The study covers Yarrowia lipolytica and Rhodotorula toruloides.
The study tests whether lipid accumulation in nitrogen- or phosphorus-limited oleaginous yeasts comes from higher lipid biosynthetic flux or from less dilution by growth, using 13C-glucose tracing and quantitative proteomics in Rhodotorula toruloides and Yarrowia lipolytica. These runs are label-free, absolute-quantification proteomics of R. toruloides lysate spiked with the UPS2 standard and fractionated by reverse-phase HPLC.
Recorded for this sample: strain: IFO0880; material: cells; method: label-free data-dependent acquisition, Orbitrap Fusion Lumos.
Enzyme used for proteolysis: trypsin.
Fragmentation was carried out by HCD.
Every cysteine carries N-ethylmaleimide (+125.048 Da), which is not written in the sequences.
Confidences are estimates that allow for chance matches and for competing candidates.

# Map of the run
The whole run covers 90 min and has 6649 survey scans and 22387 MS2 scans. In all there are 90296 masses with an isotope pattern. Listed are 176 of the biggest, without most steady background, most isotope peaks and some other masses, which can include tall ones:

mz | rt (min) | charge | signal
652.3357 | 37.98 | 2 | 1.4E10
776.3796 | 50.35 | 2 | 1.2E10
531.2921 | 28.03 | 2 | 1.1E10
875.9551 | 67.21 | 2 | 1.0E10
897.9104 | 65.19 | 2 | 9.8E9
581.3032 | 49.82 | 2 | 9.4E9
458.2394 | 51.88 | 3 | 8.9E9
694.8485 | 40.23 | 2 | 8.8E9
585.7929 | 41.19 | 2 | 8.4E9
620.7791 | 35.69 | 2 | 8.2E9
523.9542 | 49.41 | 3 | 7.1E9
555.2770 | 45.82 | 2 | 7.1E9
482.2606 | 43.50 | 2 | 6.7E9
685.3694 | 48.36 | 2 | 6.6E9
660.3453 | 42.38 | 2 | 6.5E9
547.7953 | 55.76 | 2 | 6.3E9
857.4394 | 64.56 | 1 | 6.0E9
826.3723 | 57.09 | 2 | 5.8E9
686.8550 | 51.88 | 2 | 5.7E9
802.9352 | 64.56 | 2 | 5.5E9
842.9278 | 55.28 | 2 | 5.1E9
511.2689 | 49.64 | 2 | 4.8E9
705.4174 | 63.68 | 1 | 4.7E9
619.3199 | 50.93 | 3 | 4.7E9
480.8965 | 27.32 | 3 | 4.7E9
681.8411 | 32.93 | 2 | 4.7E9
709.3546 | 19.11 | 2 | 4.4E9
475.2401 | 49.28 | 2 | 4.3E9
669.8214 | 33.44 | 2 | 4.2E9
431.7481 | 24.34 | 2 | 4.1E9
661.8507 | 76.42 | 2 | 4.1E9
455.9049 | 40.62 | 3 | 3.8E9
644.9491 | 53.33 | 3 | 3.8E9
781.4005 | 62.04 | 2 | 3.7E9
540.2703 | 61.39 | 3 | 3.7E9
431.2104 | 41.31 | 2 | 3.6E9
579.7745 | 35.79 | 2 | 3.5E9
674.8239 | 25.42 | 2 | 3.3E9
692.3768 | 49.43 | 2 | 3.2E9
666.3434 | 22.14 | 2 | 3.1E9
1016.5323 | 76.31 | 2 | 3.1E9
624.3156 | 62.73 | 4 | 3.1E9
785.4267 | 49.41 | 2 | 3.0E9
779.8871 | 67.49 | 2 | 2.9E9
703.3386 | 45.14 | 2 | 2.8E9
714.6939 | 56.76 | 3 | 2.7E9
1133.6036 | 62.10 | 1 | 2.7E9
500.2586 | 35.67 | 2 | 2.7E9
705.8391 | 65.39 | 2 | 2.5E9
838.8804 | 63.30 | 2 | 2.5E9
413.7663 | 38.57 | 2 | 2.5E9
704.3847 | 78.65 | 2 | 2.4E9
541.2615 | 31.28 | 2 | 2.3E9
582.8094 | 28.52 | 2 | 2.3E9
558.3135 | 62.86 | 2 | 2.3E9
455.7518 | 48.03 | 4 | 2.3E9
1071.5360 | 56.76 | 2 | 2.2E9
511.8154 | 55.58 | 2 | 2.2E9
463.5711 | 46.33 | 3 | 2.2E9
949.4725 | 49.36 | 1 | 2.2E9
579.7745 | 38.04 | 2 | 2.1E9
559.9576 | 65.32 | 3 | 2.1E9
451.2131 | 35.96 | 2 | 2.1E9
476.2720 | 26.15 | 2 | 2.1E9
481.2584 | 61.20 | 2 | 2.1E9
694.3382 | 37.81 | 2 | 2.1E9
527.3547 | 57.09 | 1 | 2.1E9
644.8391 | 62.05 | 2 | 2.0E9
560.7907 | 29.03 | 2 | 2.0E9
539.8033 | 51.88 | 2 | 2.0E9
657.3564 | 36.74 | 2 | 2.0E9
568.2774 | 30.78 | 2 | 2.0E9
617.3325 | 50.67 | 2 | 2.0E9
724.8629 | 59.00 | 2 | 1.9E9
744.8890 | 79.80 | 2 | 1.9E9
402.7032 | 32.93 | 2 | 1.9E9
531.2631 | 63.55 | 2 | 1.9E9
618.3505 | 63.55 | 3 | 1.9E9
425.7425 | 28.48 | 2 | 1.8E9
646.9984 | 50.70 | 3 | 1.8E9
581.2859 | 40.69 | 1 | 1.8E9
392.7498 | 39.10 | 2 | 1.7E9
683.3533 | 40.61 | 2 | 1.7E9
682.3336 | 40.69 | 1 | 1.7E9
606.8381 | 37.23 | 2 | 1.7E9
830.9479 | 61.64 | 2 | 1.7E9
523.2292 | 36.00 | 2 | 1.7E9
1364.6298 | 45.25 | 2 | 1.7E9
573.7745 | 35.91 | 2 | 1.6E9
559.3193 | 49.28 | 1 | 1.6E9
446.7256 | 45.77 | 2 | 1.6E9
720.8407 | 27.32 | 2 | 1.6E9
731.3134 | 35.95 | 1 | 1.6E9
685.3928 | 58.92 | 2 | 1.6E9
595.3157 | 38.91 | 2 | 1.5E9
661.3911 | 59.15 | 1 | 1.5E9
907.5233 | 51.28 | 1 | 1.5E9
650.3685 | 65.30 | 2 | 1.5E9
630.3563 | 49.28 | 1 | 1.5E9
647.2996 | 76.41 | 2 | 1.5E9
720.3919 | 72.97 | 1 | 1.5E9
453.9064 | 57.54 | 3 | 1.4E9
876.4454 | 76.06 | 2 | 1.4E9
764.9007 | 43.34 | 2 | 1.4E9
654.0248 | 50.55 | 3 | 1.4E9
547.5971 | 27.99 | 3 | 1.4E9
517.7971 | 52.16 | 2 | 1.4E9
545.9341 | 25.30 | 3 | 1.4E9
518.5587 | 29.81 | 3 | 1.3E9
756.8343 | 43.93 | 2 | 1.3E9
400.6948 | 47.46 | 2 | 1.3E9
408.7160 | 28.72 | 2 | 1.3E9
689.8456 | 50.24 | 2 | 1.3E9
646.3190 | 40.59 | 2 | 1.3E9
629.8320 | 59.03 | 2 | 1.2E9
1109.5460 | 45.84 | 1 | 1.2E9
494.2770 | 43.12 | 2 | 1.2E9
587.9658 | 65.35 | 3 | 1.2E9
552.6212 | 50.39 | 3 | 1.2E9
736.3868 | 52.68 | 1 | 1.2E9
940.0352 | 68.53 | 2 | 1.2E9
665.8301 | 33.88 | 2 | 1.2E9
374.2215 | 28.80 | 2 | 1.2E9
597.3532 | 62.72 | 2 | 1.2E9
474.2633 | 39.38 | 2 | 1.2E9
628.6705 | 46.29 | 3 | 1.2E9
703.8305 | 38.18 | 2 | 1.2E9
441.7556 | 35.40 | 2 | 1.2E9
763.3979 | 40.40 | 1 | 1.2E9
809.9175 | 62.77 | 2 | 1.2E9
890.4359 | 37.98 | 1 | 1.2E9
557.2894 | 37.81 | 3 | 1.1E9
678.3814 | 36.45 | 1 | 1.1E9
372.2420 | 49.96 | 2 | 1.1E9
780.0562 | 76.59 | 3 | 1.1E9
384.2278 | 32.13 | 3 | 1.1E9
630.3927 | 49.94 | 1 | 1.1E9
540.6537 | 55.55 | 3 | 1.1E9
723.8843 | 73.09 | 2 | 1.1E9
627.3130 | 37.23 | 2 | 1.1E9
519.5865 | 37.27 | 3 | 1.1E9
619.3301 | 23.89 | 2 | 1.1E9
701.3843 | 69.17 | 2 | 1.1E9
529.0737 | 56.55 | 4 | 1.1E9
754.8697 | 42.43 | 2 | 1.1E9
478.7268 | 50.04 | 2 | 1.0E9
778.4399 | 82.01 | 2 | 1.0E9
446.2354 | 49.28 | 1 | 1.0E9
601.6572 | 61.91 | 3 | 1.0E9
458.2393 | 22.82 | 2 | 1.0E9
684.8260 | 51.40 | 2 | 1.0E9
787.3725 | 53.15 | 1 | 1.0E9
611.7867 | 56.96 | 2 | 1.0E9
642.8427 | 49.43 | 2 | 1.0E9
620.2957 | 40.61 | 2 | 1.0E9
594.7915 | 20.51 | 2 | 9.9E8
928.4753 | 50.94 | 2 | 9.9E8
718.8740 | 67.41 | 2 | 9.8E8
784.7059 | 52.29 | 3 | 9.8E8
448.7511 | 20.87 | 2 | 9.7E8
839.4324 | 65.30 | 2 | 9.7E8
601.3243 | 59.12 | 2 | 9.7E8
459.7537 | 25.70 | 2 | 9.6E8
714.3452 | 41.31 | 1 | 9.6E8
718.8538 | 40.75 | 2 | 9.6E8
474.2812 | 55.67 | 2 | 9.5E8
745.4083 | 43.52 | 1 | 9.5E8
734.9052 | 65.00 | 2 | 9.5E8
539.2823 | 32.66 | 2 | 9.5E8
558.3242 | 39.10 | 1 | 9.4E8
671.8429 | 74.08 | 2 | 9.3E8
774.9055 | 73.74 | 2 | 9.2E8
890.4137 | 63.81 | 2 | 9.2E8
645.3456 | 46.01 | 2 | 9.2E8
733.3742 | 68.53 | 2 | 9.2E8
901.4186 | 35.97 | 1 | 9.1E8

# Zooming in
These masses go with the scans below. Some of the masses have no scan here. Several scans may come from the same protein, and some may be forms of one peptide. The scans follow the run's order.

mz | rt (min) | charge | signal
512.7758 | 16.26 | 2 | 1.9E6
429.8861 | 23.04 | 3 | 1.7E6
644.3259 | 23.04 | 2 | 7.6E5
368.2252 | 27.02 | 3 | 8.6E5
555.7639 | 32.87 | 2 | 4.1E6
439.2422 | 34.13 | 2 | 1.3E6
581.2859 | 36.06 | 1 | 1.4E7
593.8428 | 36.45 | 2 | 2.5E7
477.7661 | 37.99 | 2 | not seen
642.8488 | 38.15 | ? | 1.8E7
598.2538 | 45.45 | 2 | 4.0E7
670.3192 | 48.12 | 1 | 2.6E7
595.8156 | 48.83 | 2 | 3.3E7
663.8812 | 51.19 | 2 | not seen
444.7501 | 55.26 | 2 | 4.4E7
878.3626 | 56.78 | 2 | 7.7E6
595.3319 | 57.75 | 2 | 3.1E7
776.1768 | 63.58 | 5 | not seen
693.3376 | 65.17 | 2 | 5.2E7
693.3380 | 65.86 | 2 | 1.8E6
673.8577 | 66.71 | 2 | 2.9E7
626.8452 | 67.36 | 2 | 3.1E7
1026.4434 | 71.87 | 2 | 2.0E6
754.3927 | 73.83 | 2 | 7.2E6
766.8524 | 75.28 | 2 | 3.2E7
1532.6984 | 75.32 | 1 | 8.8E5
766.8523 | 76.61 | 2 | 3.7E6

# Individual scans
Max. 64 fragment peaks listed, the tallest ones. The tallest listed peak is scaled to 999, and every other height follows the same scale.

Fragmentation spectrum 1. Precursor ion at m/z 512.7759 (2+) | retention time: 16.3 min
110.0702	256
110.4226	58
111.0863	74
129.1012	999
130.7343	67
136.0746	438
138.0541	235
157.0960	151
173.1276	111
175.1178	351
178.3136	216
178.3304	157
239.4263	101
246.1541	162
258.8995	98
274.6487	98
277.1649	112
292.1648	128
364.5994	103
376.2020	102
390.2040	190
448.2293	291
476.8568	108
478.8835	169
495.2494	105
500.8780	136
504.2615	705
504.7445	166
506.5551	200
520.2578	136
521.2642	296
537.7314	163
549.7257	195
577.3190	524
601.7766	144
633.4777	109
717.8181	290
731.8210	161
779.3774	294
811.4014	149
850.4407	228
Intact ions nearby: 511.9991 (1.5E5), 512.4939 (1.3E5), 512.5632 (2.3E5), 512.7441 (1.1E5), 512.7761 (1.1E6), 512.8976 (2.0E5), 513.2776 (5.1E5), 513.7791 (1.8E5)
ID: none found

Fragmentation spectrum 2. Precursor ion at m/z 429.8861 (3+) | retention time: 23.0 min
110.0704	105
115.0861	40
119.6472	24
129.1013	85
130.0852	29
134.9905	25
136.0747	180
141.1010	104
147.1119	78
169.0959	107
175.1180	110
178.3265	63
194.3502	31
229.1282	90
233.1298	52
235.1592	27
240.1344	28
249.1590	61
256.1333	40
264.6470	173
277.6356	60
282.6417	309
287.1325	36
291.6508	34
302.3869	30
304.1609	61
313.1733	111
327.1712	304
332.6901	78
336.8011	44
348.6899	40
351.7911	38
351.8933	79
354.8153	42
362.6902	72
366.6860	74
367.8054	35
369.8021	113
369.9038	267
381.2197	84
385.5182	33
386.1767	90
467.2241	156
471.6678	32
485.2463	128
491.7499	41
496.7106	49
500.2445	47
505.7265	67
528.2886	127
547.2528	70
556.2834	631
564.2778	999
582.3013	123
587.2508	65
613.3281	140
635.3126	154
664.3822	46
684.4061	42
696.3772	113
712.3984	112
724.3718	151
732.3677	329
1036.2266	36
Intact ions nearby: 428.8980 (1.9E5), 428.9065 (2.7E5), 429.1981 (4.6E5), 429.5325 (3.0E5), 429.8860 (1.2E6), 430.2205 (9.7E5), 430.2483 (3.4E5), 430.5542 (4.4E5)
ID: GGRDVAPAPYER (99%)
From: Uroporphyrin-III C-methyltransferase (FGENESH: predicted gene_14.267, A0A0K3CUD8)
Peak assignments:
175.1180	y1
304.1609	y2
467.2241	y3
564.2778	y4
282.6417	y4++
635.3126	y5
732.3677	y6
366.6860	y6++
386.1767	b4
485.2463	b5
556.2834	b6
327.1712	b7++
724.3718	b8
362.6902	b8++
287.1325	y2-NH3
547.2528	y4-NH3
500.2445	y9-H2O++
528.2886	a6
696.3772	a8
141.1010	AP-CO internal
169.0959	AP internal
240.1344	APA internal
136.0747	Y immonium

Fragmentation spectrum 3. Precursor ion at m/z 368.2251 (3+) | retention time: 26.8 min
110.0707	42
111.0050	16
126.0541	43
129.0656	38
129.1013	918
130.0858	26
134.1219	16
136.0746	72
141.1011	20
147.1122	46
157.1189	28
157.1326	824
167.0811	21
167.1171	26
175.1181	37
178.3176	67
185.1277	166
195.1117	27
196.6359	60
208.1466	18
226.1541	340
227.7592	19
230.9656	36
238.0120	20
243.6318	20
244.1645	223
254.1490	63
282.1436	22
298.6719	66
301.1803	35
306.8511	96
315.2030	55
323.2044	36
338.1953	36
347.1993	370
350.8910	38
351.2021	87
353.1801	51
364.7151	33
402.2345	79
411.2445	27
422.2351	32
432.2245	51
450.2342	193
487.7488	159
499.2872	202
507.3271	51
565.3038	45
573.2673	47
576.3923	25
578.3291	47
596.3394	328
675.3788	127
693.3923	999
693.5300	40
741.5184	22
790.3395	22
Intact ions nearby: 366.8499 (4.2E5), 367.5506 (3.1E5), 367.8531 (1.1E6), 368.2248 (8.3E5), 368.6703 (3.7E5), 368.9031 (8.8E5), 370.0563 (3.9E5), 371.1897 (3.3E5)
ID: ALPKPPPSAPK (99%)
From: Retrograde transporter (AAT19DRAFT_15239, A0A2T0A6M7)
Peak assignments:
147.1122	y1
244.1645	y2
315.2030	y3
402.2345	y4
499.2872	y5
596.3394	y6
298.6719	y6++
693.3923	y7
347.1993	y7++
411.2445	y8++
306.8511	y9+++
185.1277	b2
507.3271	b5
129.1013	y1-H2O
130.0858	y1-NH3
226.1541	y2-H2O
578.3291	y6-H2O
675.3788	y7-H2O
338.1953	y7-H2O++
167.1171	b2-H2O
196.6359	b4-H2O++
157.1326	a2
195.1117	PP internal
282.1436	PPS internal
323.2044	PKP internal
353.1801	PPSA internal
450.2342	PPPSA internal

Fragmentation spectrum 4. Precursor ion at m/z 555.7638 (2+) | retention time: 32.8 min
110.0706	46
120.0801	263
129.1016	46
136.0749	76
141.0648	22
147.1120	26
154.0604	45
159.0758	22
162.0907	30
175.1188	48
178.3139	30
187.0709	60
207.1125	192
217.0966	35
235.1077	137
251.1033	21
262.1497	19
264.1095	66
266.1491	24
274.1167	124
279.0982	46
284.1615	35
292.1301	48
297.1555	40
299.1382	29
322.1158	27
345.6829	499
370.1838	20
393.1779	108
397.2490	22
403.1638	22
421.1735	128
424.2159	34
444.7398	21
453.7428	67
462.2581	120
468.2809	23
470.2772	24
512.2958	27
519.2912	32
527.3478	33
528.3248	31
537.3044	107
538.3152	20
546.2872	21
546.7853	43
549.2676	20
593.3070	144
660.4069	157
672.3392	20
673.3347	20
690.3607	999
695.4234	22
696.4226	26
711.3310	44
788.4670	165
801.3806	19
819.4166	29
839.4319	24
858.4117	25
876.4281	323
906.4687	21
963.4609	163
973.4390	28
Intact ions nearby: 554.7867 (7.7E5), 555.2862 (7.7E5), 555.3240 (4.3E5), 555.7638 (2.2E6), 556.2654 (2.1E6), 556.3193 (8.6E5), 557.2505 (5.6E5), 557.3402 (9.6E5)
ID: FSGEPPYASR (99%)
From: Uncharacterized protein (AAT19DRAFT_13166, A0A2T0ADS7)
Peak assignments:
175.1188	y1
262.1497	y2
593.3070	y5
297.1555	y5++
690.3607	y6
345.6829	y6++
876.4281	y8
963.4609	y9
235.1077	b2
292.1301	b3
421.1735	b4
672.3392	y6-H2O
673.3347	y6-NH3
801.3806	y7-H2O
858.4117	y8-H2O
217.0966	b2-H2O
274.1167	b3-H2O
403.1638	b4-H2O
207.1125	a2
393.1779	a4
141.0648	AS-H2O internal
159.0758	AS internal
187.0709	GE internal
120.0801	F immonium
136.0749	Y immonium

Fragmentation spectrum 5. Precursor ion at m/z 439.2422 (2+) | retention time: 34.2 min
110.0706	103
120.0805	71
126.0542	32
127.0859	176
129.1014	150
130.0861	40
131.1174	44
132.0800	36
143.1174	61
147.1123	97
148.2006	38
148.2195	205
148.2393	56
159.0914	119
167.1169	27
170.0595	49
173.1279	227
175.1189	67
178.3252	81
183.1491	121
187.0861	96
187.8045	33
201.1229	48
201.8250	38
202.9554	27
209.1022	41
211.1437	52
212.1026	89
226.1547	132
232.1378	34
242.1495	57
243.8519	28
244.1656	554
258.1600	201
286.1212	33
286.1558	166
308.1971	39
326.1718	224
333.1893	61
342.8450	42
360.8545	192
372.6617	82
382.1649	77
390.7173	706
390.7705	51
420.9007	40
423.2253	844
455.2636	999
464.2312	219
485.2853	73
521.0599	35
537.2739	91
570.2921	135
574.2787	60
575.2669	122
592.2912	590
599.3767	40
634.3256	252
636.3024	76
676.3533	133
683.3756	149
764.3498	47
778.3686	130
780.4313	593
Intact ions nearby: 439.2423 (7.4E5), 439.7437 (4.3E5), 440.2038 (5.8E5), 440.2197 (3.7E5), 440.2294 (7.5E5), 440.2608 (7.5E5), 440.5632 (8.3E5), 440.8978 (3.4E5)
ID: PPLDPNPK (99%)
From: RHTO0S06e01090g1_1 (FGENESH: predicted gene_2.44, A0A061B140)
Peak assignments:
147.1123	y1
244.1656	y2
455.2636	y4
570.2921	y5
683.3756	y6
780.4313	y7
390.7173	y7++
308.1971	b3
423.2253	b4
634.3256	b6
129.1014	y1-H2O
130.0861	y1-NH3
226.1547	y2-H2O
333.1893	y6-H2O++
167.1169	a2
183.1491	PL-CO internal
211.1437	PL internal
212.1026	PN internal
326.1718	PLD internal

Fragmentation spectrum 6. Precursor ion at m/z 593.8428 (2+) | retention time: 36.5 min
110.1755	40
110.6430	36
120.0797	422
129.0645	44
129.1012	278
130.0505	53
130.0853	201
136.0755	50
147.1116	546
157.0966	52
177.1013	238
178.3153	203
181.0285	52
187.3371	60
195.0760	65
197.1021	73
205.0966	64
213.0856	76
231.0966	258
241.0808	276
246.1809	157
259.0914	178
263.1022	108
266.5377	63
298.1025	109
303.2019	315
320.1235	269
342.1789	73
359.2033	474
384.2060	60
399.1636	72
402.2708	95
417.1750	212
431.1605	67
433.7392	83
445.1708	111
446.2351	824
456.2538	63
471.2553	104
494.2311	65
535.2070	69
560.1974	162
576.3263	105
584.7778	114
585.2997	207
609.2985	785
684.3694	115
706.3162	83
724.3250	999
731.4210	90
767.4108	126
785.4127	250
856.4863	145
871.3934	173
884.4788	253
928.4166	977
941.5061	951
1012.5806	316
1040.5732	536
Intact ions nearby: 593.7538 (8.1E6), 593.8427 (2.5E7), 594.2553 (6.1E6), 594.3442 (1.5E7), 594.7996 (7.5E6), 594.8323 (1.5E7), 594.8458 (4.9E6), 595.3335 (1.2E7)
ID: GRLEEVTVGVK (99%)
From: Glutamyl-tRNA(Gln) amidotransferase subunit A, mitochondrial (FGENESH: predicted gene_2.644, A0A0K3C7D5)
Peak assignments:
147.1116	y1
246.1809	y2
303.2019	y3
402.2708	y4
731.4210	y7
456.2538	b4
585.2997	b5
684.3694	b6
785.4127	b7
884.4788	b8
941.5061	b9
471.2553	b9++
1040.5732	b10
129.1012	y1-H2O
130.0853	y1-NH3
197.1021	b2-NH3
767.4108	b7-H2O
384.2060	b7-H2O++
433.7392	b8-H2O++
856.4863	a8
1012.5806	a10
Probably co-isolated: EEGFDYSPSR, charge 2, m/z 593.75; its peaks: b2 259.0914, y3 359.2033, y4 446.2351, y5 609.2985, y6 724.3250, y7 871.3934, y8 928.4166

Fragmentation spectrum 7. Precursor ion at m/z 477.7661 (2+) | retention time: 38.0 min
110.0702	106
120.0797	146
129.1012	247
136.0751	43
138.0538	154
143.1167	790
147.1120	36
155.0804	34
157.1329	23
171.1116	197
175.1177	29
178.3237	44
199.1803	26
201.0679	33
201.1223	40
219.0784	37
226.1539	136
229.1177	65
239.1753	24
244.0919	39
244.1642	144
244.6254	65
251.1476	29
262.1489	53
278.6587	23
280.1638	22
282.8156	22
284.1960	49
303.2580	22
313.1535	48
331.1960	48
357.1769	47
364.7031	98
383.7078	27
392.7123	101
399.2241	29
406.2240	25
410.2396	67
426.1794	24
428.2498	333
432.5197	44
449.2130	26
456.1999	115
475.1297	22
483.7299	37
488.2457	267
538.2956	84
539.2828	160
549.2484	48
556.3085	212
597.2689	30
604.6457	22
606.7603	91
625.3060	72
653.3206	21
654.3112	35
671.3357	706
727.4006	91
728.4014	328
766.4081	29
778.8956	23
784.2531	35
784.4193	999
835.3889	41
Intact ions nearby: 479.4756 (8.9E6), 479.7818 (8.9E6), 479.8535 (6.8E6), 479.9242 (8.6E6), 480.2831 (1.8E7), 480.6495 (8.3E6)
ID: GLLDQPSPK (99%)
From: Iron-sulfur assembly protein 1 (RHTO0S_06e01464g, A0A061AW34)
Peak assignments:
147.1120	y1
244.1642	y2
331.1960	y3
428.2498	y4
556.3085	y5
278.6587	y5++
671.3357	y6
784.4193	y7
392.7123	y7++
171.1116	b2
284.1960	b3
399.2241	b4
129.1012	y1-H2O
226.1539	y2-H2O
410.2396	y4-H2O
538.2956	y5-H2O
539.2828	y5-NH3
653.3206	y6-H2O
654.3112	y6-NH3
766.4081	y7-H2O
383.7078	y7-H2O++
143.1167	a2
201.1223	LD-CO internal
229.1177	LD internal
244.0919	DQ internal
357.1769	LDQ internal

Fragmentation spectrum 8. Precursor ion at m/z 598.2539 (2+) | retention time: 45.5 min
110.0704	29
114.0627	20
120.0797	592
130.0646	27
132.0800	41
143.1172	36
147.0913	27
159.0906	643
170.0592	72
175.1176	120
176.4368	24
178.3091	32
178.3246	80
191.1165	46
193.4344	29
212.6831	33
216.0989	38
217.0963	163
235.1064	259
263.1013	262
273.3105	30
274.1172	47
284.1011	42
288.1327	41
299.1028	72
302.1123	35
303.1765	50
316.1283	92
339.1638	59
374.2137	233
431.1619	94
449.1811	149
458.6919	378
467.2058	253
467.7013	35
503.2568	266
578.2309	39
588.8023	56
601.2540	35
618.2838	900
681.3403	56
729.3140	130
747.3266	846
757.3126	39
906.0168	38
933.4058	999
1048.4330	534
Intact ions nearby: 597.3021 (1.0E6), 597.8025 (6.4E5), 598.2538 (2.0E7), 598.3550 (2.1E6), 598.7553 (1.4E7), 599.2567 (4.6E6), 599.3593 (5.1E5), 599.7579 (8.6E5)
ID: FDWEDEAQR (99%)
From: RHTO0S06e01090g1_1 (FGENESH: predicted gene_2.44, A0A061B140)
Peak assignments:
175.1176	y1
303.1765	y2
374.2137	y3
503.2568	y4
618.2838	y5
747.3266	y6
933.4058	y7
467.2058	y7++
1048.4330	y8
263.1013	b2
449.1811	b3
601.2540	y5-NH3
729.3140	y6-H2O
458.6919	y7-NH3++
235.1064	a2
274.1172	DW-CO internal
288.1327	WE-CO internal
302.1123	DW internal
316.1283	WE internal
120.0797	F immonium
159.0906	W immonium

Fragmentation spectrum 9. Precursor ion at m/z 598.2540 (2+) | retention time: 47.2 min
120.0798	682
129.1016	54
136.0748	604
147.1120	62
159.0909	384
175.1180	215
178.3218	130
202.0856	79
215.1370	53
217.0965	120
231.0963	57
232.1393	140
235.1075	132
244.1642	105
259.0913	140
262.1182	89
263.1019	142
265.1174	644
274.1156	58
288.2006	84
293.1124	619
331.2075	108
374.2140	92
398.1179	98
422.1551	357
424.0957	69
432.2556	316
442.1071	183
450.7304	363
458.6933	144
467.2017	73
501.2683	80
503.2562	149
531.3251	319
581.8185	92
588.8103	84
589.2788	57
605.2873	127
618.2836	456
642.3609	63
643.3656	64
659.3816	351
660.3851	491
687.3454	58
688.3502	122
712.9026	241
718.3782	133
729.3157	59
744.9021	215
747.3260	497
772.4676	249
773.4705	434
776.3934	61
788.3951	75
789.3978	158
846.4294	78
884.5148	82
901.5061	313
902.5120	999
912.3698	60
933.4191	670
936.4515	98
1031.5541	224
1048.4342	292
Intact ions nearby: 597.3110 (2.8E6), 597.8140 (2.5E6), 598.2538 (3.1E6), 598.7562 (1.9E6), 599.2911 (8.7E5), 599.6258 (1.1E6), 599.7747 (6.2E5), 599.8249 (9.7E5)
Same precursor as scan 8, but 2 min later. Recurring here: scan 8's b2, y1, y3, y4, y5, y6, y7++ and y8.
ID: FDWEDEAQR (99%)
From: RHTO0S06e01090g1_1 (FGENESH: predicted gene_2.44, A0A061B140)
Peak assignments:
175.1180	y1
374.2140	y3
503.2562	y4
618.2836	y5
747.3260	y6
467.2017	y7++
1048.4342	y8
263.1019	b2
729.3157	y6-H2O
458.6933	y7-NH3++
235.1075	a2
120.0798	F immonium
159.0909	W immonium

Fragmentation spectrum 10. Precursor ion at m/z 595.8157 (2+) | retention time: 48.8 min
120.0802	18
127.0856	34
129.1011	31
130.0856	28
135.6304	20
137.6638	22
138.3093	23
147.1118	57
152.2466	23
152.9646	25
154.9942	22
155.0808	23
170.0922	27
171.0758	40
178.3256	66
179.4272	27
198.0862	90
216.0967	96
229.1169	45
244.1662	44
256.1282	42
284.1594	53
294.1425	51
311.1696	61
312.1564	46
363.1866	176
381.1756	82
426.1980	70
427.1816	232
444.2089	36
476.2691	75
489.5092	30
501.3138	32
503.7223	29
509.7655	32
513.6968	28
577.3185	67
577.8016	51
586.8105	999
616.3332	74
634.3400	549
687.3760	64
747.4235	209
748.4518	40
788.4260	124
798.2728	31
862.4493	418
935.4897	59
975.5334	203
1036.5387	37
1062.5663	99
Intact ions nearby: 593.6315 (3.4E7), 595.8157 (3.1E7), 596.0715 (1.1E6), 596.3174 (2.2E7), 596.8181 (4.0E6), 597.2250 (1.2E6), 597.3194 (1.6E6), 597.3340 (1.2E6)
ID: QSIDLGTISEK (99%)
From: Retrograde transporter (AAT19DRAFT_15239, A0A2T0A6M7)
Peak assignments:
147.1118	y1
363.1866	y3
476.2691	y4
577.3185	y5
634.3400	y6
747.4235	y7
862.4493	y8
975.5334	y9
1062.5663	y10
216.0967	b2
444.2089	b4
129.1011	y1-H2O
130.0856	y1-NH3
616.3332	y6-H2O
198.0862	b2-H2O
311.1696	b3-H2O
312.1564	b3-NH3
426.1980	b4-H2O
427.1816	b4-NH3
586.8105	precursor-H2O++
229.1169	ID internal

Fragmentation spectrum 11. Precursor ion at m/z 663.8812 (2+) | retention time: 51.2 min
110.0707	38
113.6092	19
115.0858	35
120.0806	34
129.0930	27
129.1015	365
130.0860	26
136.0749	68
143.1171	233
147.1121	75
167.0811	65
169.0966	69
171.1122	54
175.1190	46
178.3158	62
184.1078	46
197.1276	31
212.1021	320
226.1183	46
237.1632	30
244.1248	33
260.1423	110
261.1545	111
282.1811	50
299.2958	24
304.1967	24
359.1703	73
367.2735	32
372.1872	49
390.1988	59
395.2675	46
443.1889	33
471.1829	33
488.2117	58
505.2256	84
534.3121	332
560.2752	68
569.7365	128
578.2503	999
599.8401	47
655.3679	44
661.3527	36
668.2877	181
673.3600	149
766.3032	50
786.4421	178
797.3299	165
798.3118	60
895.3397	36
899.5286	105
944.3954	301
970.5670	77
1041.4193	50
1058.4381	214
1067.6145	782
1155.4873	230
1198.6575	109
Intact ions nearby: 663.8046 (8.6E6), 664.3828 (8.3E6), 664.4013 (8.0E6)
ID: KMPALLLEQQR (99%)
From: BY PROTMAP: gi|647398784|emb|CDR43018.1| RHTO0S07e06656g1_1 [Rhodosporidium toruloides] (FGENESH: predicted gene_7.206, A0A0K3CHK0)
Peak assignments:
175.1190	y1
560.2752	y4
673.3600	y5
786.4421	y6
899.5286	y7
970.5670	y8
1067.6145	y9
534.3121	y9++
1198.6575	y10
599.8401	y10++
260.1423	b2
655.3679	precursor-NH3++
282.1811	PAL internal

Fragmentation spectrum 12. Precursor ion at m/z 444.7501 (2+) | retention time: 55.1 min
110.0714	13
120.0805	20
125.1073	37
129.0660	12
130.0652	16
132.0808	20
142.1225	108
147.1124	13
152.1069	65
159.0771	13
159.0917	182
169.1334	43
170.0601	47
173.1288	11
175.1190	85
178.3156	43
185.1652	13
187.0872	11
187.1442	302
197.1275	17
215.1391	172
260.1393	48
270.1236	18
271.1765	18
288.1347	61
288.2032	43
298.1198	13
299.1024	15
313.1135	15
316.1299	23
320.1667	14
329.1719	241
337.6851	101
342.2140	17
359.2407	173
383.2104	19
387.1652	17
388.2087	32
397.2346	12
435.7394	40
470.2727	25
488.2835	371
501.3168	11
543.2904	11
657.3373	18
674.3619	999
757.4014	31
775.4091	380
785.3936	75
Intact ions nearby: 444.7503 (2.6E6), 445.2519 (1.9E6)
ID: LTWEALR (99%)
From: BY PROTMAP: gi|647398784|emb|CDR43018.1| RHTO0S07e06656g1_1 [Rhodosporidium toruloides] (FGENESH: predicted gene_7.206, A0A0K3CHK0)
Peak assignments:
175.1190	y1
288.2032	y2
359.2407	y3
488.2835	y4
674.3619	y5
337.6851	y5++
775.4091	y6
388.2087	y6++
215.1391	b2
271.1765	y2-NH3
342.2140	y3-NH3
470.2727	y4-H2O
657.3373	y5-NH3
329.1719	y5-NH3++
757.4014	y6-H2O
197.1275	b2-H2O
383.2104	b3-H2O
187.1442	a2
260.1393	TW-CO internal
270.1236	TW-H2O internal
288.1347	TW internal
298.1198	WE-H2O internal
316.1299	WE internal
387.1652	WEA internal
159.0917	W immonium

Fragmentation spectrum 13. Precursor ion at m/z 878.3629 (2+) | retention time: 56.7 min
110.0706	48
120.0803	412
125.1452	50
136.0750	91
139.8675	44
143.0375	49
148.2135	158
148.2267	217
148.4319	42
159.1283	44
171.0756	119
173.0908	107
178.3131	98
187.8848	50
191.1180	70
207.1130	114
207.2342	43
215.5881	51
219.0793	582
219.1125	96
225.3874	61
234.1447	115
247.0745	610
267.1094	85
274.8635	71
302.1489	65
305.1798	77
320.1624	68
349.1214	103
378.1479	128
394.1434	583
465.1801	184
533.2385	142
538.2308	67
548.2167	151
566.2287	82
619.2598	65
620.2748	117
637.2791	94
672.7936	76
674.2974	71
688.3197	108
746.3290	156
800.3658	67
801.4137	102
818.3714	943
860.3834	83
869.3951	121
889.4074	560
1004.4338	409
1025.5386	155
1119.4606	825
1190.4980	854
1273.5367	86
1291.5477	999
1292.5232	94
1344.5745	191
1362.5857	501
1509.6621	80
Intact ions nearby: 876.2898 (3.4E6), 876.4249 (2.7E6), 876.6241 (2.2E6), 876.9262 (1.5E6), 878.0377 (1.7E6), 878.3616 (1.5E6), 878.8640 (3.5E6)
ID: DMFATADDAPTSCASK (99%)
From: Glutamyl-tRNA(Gln) amidotransferase subunit A, mitochondrial (FGENESH: predicted gene_2.644, A0A0K3C7D5)
Peak assignments:
234.1447	y2
305.1798	y3
533.2385	y4
620.2748	y5
818.3714	y7
889.4074	y8
1004.4338	y9
1119.4606	y10
1190.4980	y11
1291.5477	y12
1362.5857	y13
1509.6621	y14
247.0745	b2
394.1434	b3
465.1801	b4
566.2287	b5
800.3658	y7-H2O
1273.5367	y12-H2O
1344.5745	y13-H2O
672.7936	y13-H2O++
746.3290	y14-H2O++
548.2167	b5-H2O
619.2598	b6-H2O
219.0793	a2
538.2308	a5
173.0908	AT internal
191.1180	FA-CO internal
219.1125	FA internal
302.1489	FAT-H2O internal
320.1624	FAT internal
120.0803	F immonium

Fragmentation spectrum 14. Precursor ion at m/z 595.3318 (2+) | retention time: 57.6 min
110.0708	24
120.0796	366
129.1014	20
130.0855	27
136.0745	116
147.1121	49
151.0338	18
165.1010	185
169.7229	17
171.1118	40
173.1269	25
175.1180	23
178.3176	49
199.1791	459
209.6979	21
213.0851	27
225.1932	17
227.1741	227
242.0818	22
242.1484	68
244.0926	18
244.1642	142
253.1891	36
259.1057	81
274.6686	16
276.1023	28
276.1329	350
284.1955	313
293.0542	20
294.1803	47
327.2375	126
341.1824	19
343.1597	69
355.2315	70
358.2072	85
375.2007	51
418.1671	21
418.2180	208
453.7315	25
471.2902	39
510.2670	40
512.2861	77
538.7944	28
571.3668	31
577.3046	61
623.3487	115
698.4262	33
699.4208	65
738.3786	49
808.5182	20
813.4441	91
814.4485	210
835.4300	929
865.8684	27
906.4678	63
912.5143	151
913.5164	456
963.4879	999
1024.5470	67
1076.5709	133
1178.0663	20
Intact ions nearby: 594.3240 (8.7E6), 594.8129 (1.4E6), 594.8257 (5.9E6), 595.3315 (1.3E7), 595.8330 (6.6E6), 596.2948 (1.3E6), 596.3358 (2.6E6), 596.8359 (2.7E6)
ID: ILGAPDITYAR (99%)
From: RHTO0S02e02388g1_1 (RHTO0S_02e02388g, A0A061AP44)
Peak assignments:
175.1180	y1
510.2670	y4
623.3487	y5
738.3786	y6
835.4300	y7
418.2180	y7++
906.4678	y8
453.7315	y8++
963.4879	y9
1076.5709	y10
538.7944	y10++
227.1741	b2
284.1955	b3
355.2315	b4
199.1791	a2
327.2375	a4
171.1118	LG internal
213.0851	PD internal
242.1484	LGA internal
136.0745	Y immonium
Probably co-isolated: FQVDQVLNPK, charge 2, m/z 594.32; its peaks: y1 147.1121, y2 244.1642, b2 276.1329, y3 358.2072, b3 375.2007, y4 471.2902, y7 813.4441, y8 912.5143

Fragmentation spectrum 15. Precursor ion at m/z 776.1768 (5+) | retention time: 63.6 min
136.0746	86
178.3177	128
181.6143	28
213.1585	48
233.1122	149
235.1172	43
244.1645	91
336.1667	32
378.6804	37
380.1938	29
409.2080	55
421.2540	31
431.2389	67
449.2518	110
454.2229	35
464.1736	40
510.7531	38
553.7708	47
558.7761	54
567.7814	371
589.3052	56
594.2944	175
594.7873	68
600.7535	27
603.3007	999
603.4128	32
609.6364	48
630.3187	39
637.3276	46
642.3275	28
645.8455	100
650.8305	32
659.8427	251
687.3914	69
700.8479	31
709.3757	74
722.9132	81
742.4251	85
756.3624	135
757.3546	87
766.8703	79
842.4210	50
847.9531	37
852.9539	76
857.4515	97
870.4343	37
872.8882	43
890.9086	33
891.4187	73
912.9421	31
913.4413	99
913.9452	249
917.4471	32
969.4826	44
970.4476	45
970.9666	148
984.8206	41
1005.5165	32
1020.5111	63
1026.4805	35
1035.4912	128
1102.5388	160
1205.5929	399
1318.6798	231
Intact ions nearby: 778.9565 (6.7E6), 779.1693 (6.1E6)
ID: not identified

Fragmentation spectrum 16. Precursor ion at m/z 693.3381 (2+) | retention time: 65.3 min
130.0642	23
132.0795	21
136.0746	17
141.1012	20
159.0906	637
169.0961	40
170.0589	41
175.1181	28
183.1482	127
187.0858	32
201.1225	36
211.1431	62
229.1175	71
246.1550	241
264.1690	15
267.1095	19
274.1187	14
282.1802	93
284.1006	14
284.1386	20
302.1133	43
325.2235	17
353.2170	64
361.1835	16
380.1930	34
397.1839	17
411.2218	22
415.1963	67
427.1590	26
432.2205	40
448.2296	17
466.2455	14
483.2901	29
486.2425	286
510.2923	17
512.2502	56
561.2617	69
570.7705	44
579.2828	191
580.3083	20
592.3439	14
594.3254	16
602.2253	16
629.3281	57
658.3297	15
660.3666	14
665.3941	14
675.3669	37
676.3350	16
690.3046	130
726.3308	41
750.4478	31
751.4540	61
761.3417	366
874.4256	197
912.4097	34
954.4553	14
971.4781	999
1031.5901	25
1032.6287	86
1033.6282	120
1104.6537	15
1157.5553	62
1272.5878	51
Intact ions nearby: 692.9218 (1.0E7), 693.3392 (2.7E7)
ID: IDWPIAEEADAR (65%) / IDWPLAEEADAR (35%)
From: Uroporphyrin-III C-methyltransferase (FGENESH: predicted gene_14.267, A0A0K3CUD8)
Peak assignments under the best match:
175.1181	y1
246.1550	y2
361.1835	y3
432.2205	y4
561.2617	y5
690.3046	y6
761.3417	y7
874.4256	y8
971.4781	y9
486.2425	y9++
1157.5553	y10
579.2828	y10++
1272.5878	y11
229.1175	b2
415.1963	b3
512.2502	b4
954.4553	b8
570.7705	y10-NH3++
397.1839	b3-H2O
201.1225	a2
183.1482	PI-CO internal
211.1431	PI internal
274.1187	DW-CO internal
284.1386	WP internal
302.1133	DW internal
411.2218	PIAE internal
159.0906	W immonium
Probably co-isolated: APLAPAIPAVPAAPK, charge 2, m/z 692.42; its peaks: b2 169.0961, b3 282.1802, b4 353.2170, y5 483.2901, y8 750.4478

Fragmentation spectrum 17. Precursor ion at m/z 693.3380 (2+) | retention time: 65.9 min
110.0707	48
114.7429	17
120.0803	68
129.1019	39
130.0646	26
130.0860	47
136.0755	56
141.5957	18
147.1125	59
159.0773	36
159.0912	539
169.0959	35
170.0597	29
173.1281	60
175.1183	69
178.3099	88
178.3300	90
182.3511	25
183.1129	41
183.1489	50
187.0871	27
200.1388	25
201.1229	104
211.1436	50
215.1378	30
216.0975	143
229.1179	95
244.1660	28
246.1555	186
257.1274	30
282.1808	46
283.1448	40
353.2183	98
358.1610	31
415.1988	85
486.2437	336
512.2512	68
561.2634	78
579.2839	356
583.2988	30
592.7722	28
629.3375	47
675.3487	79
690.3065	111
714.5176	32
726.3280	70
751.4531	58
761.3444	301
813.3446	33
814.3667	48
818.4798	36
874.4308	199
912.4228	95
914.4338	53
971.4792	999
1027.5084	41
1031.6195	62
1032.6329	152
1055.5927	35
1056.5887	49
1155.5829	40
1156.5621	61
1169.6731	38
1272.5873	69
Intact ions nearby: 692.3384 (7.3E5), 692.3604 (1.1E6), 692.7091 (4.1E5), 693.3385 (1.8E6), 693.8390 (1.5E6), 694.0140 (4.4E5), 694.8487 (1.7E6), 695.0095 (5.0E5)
ID: IDWPIAEEADAR (65%) / IDWPLAEEADAR (35%)
From: Uroporphyrin-III C-methyltransferase (FGENESH: predicted gene_14.267, A0A0K3CUD8)
Peak assignments under the best match:
175.1183	y1
246.1555	y2
561.2634	y5
690.3065	y6
761.3444	y7
874.4308	y8
971.4792	y9
486.2437	y9++
579.2839	y10++
1272.5873	y11
229.1179	b2
415.1988	b3
512.2512	b4
201.1229	a2
183.1489	PI-CO internal
211.1436	PI internal
282.1808	PIA internal
159.0912	W immonium

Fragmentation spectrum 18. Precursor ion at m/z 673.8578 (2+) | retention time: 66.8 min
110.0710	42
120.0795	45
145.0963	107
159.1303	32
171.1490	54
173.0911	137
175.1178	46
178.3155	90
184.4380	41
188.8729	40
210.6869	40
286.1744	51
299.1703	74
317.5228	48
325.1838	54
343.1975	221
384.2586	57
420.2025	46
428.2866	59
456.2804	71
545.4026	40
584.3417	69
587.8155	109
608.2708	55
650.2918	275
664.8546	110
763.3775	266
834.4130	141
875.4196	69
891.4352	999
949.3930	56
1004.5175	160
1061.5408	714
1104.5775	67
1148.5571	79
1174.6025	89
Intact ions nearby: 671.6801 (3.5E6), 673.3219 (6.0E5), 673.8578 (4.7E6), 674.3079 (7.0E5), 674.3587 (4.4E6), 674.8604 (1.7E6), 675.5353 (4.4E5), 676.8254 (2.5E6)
ID: TAIGLGAITENMR (99%)
From: BY PROTMAP: gi|647398784|emb|CDR43018.1| RHTO0S07e06656g1_1 [Rhodosporidium toruloides] (FGENESH: predicted gene_7.206, A0A0K3CHK0)
Peak assignments:
175.1178	y1
420.2025	y3
650.2918	y5
763.3775	y6
834.4130	y7
891.4352	y8
1004.5175	y9
1061.5408	y10
587.8155	y11++
173.0911	b2
286.1744	b3
343.1975	b4
456.2804	b5
584.3417	b7
325.1838	b4-H2O
145.0963	a2
428.2866	a5
664.8546	precursor-H2O++
299.1703	GLGA internal

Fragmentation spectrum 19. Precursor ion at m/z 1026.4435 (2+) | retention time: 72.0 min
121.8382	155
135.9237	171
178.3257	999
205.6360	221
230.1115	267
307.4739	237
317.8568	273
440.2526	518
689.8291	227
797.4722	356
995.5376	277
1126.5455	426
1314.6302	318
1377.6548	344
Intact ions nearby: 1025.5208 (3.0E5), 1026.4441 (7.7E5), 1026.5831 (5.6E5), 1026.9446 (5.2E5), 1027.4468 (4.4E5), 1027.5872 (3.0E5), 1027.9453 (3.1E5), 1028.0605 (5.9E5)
ID: TNMDEFGMGSSTTNSIFGR (60%)
From: Glutamyl-tRNA(Gln) amidotransferase subunit A, mitochondrial (FGENESH: predicted gene_2.644, A0A0K3C7D5), if the peptide is right
Peak assignments:
1126.5455	y11
1314.6302	y13

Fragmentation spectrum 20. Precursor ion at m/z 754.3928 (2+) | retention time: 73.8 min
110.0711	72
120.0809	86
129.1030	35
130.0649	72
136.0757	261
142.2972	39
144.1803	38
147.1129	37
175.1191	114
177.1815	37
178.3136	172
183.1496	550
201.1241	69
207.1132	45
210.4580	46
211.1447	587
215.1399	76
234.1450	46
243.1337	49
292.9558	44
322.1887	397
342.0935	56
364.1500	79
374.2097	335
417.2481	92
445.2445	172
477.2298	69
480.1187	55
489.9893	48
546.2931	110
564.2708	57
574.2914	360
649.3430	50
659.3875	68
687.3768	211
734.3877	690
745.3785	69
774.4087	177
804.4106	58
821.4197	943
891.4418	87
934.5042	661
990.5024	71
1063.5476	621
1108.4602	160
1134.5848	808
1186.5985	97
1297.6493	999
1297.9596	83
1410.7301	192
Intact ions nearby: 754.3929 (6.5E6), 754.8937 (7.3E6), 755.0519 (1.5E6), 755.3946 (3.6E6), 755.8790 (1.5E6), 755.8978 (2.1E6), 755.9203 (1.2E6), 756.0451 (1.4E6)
ID: PLYAELSPVTDFR (99%)
From: RHTO0S06e01090g1_1 (FGENESH: predicted gene_2.44, A0A061B140)
Peak assignments:
175.1191	y1
322.1887	y2
734.3877	y6
821.4197	y7
934.5042	y8
1063.5476	y9
1134.5848	y10
1297.6493	y11
1410.7301	y12
211.1447	b2
374.2097	b3
445.2445	b4
574.2914	b5
687.3768	b6
774.4087	b7
1186.5985	b11
183.1496	a2
546.2931	a5
201.1241	LS internal
215.1399	EL-CO internal
243.1337	EL internal
364.1500	YAE internal
120.0809	F immonium
136.0757	Y immonium

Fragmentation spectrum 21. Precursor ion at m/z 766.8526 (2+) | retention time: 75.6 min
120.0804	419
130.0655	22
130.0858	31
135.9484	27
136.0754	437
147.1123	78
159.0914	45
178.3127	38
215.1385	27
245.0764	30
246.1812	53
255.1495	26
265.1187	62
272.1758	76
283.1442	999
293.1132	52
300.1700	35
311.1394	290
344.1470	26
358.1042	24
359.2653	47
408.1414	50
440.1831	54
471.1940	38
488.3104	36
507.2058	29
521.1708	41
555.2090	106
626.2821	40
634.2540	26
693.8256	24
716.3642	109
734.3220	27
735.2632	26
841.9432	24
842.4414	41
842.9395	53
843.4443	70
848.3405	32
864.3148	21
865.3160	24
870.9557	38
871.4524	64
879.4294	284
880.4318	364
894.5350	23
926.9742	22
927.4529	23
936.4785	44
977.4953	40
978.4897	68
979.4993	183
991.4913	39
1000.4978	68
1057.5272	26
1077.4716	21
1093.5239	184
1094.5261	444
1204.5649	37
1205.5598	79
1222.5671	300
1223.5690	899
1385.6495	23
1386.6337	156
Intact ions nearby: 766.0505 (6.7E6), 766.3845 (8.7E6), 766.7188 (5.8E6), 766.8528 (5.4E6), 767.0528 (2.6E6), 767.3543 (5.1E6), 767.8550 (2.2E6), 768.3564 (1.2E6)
ID: FYEDVYCELVK (99%)
From: RHTO0S06e01090g1_1 (FGENESH: predicted gene_2.44, A0A061B140)
Peak assignments:
147.1123	y1
246.1812	y2
359.2653	y3
488.3104	y4
716.3642	y5
879.4294	y6
978.4897	y7
1093.5239	y8
1222.5671	y9
311.1394	b2
440.1831	b3
555.2090	b4
130.0858	y1-NH3
1204.5649	y9-H2O
283.1442	a2
245.0764	ED internal
265.1187	YE-CO internal
293.1132	YE internal
344.1470	EDV internal
358.1042	CE internal
408.1414	YED internal
471.1940	CEL internal
507.2058	YEDV internal
521.1708	YCE internal
634.2540	YCEL internal
120.0804	F immonium
136.0754	Y immonium

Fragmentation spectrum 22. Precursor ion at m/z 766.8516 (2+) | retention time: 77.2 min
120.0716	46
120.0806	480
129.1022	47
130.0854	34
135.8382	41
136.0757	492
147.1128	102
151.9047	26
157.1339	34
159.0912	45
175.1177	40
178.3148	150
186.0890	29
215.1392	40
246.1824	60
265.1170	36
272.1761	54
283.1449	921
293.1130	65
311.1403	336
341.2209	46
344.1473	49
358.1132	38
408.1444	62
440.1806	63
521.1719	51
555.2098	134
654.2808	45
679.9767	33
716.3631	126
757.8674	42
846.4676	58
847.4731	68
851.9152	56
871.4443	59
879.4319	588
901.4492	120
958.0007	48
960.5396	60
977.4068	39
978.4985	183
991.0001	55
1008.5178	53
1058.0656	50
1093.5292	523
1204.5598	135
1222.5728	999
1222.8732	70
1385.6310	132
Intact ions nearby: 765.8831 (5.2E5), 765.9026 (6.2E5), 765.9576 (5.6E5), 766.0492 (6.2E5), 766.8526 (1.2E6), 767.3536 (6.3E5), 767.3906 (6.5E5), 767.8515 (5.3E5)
Same precursor as scan 21, but 2 min later. Shared peaks include that scan's b4, y1, y2, y5, y6, y7, y8 and y9.
ID: FYEDVYCELVK (99%)
From: RHTO0S06e01090g1_1 (FGENESH: predicted gene_2.44, A0A061B140)
Peak assignments:
147.1128	y1
246.1824	y2
716.3631	y5
879.4319	y6
978.4985	y7
1093.5292	y8
1222.5728	y9
1385.6310	y10
311.1403	b2
440.1806	b3
555.2098	b4
654.2808	b5
129.1022	y1-H2O
130.0854	y1-NH3
1204.5598	y9-H2O
283.1449	a2
265.1170	YE-CO internal
293.1130	YE internal
344.1473	EDV internal
408.1444	YED internal
521.1719	YCE internal
120.0806	F immonium
136.0757	Y immonium

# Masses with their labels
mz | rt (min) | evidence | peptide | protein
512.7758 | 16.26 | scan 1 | no label | -
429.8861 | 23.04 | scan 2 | GGRDVAPAPYER | Uroporphyrin-III C-methyltransferase (A0A0K3CUD8)
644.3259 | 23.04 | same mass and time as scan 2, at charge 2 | GGRDVAPAPYER | Uroporphyrin-III C-methyltransferase (A0A0K3CUD8)
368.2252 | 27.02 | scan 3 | ALPKPPPSAPK | Retrograde transporter (A0A2T0A6M7)
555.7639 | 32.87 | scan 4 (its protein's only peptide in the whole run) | FSGEPPYASR | Uncharacterized protein (A0A2T0ADS7) (rests on one peptide)
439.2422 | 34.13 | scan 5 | PPLDPNPK | RHTO0S06e01090g1_1 (A0A061B140)
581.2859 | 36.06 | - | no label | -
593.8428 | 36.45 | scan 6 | GRLEEVTVGVK | Glutamyl-tRNA(Gln) amidotransferase subunit A, mitochondrial (A0A0K3C7D5)
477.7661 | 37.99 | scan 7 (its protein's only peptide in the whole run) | GLLDQPSPK | Iron-sulfur assembly protein 1 (A0A061AW34) (rests on one peptide)
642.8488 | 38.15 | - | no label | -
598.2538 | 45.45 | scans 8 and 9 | FDWEDEAQR | RHTO0S06e01090g1_1 (A0A061B140)
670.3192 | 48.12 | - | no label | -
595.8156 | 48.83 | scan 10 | QSIDLGTISEK | Retrograde transporter (A0A2T0A6M7)
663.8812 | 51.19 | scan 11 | KMPALLLEQQR | BY PROTMAP: gi|647398784|emb|CDR43018.1| RHTO0S07e06656g1_1 [Rhodosporidium toruloides] (A0A0K3CHK0)
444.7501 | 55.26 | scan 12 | LTWEALR | BY PROTMAP: gi|647398784|emb|CDR43018.1| RHTO0S07e06656g1_1 [Rhodosporidium toruloides] (A0A0K3CHK0)
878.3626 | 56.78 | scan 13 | DMFATADDAPTSCASK | Glutamyl-tRNA(Gln) amidotransferase subunit A, mitochondrial (A0A0K3C7D5)
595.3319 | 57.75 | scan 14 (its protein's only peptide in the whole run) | ILGAPDITYAR | RHTO0S02e02388g1_1 (A0A061AP44) (rests on one peptide)
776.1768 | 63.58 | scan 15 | no label | -
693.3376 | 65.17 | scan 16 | IDWPIAEEADAR (I or L uncertain) | Uroporphyrin-III C-methyltransferase (A0A0K3CUD8)
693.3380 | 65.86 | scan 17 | IDWPIAEEADAR (I or L uncertain) | Uroporphyrin-III C-methyltransferase (A0A0K3CUD8)
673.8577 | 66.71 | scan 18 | TAIGLGAITENMR | BY PROTMAP: gi|647398784|emb|CDR43018.1| RHTO0S07e06656g1_1 [Rhodosporidium toruloides] (A0A0K3CHK0)
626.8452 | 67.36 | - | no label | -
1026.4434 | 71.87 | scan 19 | TNMDEFGMGSSTTNSIFGR (uncertain) | Glutamyl-tRNA(Gln) amidotransferase subunit A, mitochondrial (A0A0K3C7D5), if the peptide is right
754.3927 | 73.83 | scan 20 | PLYAELSPVTDFR | RHTO0S06e01090g1_1 (A0A061B140)
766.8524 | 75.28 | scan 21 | FYEDVYCELVK | RHTO0S06e01090g1_1 (A0A061B140)
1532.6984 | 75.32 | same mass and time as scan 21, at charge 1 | FYEDVYCELVK | RHTO0S06e01090g1_1 (A0A061B140)
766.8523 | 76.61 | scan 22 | FYEDVYCELVK | RHTO0S06e01090g1_1 (A0A061B140)

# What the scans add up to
- Scans 2, 16 and 17: 2 peptides of Uroporphyrin-III C-methyltransferase (FGENESH: predicted gene_14.267, A0A0K3CUD8). These scans cover residues 84-95 and 521-532 of its 673 residues.
- Scans 3 and 10: 2 peptides of Retrograde transporter (AAT19DRAFT_15239, A0A2T0A6M7). These scans cover residues 606-616 and 1141-1151 of its 1735 residues.
- Scans 5, 8, 9, 20, 21 and 22: 4 peptides of RHTO0S06e01090g1_1 (FGENESH: predicted gene_2.44, A0A061B140). These scans cover residues 79-86, 101-111, 136-144 and 158-170 of its 233 residues.
- Scans 6 and 13: 2 peptides of Glutamyl-tRNA(Gln) amidotransferase subunit A, mitochondrial (FGENESH: predicted gene_2.644, A0A0K3C7D5). These scans cover residues 52-78 of its 542 residues. Scan 19 may belong here too.
- Scans 11, 12 and 18: 3 peptides of BY PROTMAP: gi|647398784|emb|CDR43018.1| RHTO0S07e06656g1_1 [Rhodosporidium toruloides] (FGENESH: predicted gene_7.206, A0A0K3CHK0). These scans cover residues 136-142, 610-622 and 627-637 of its 864 residues.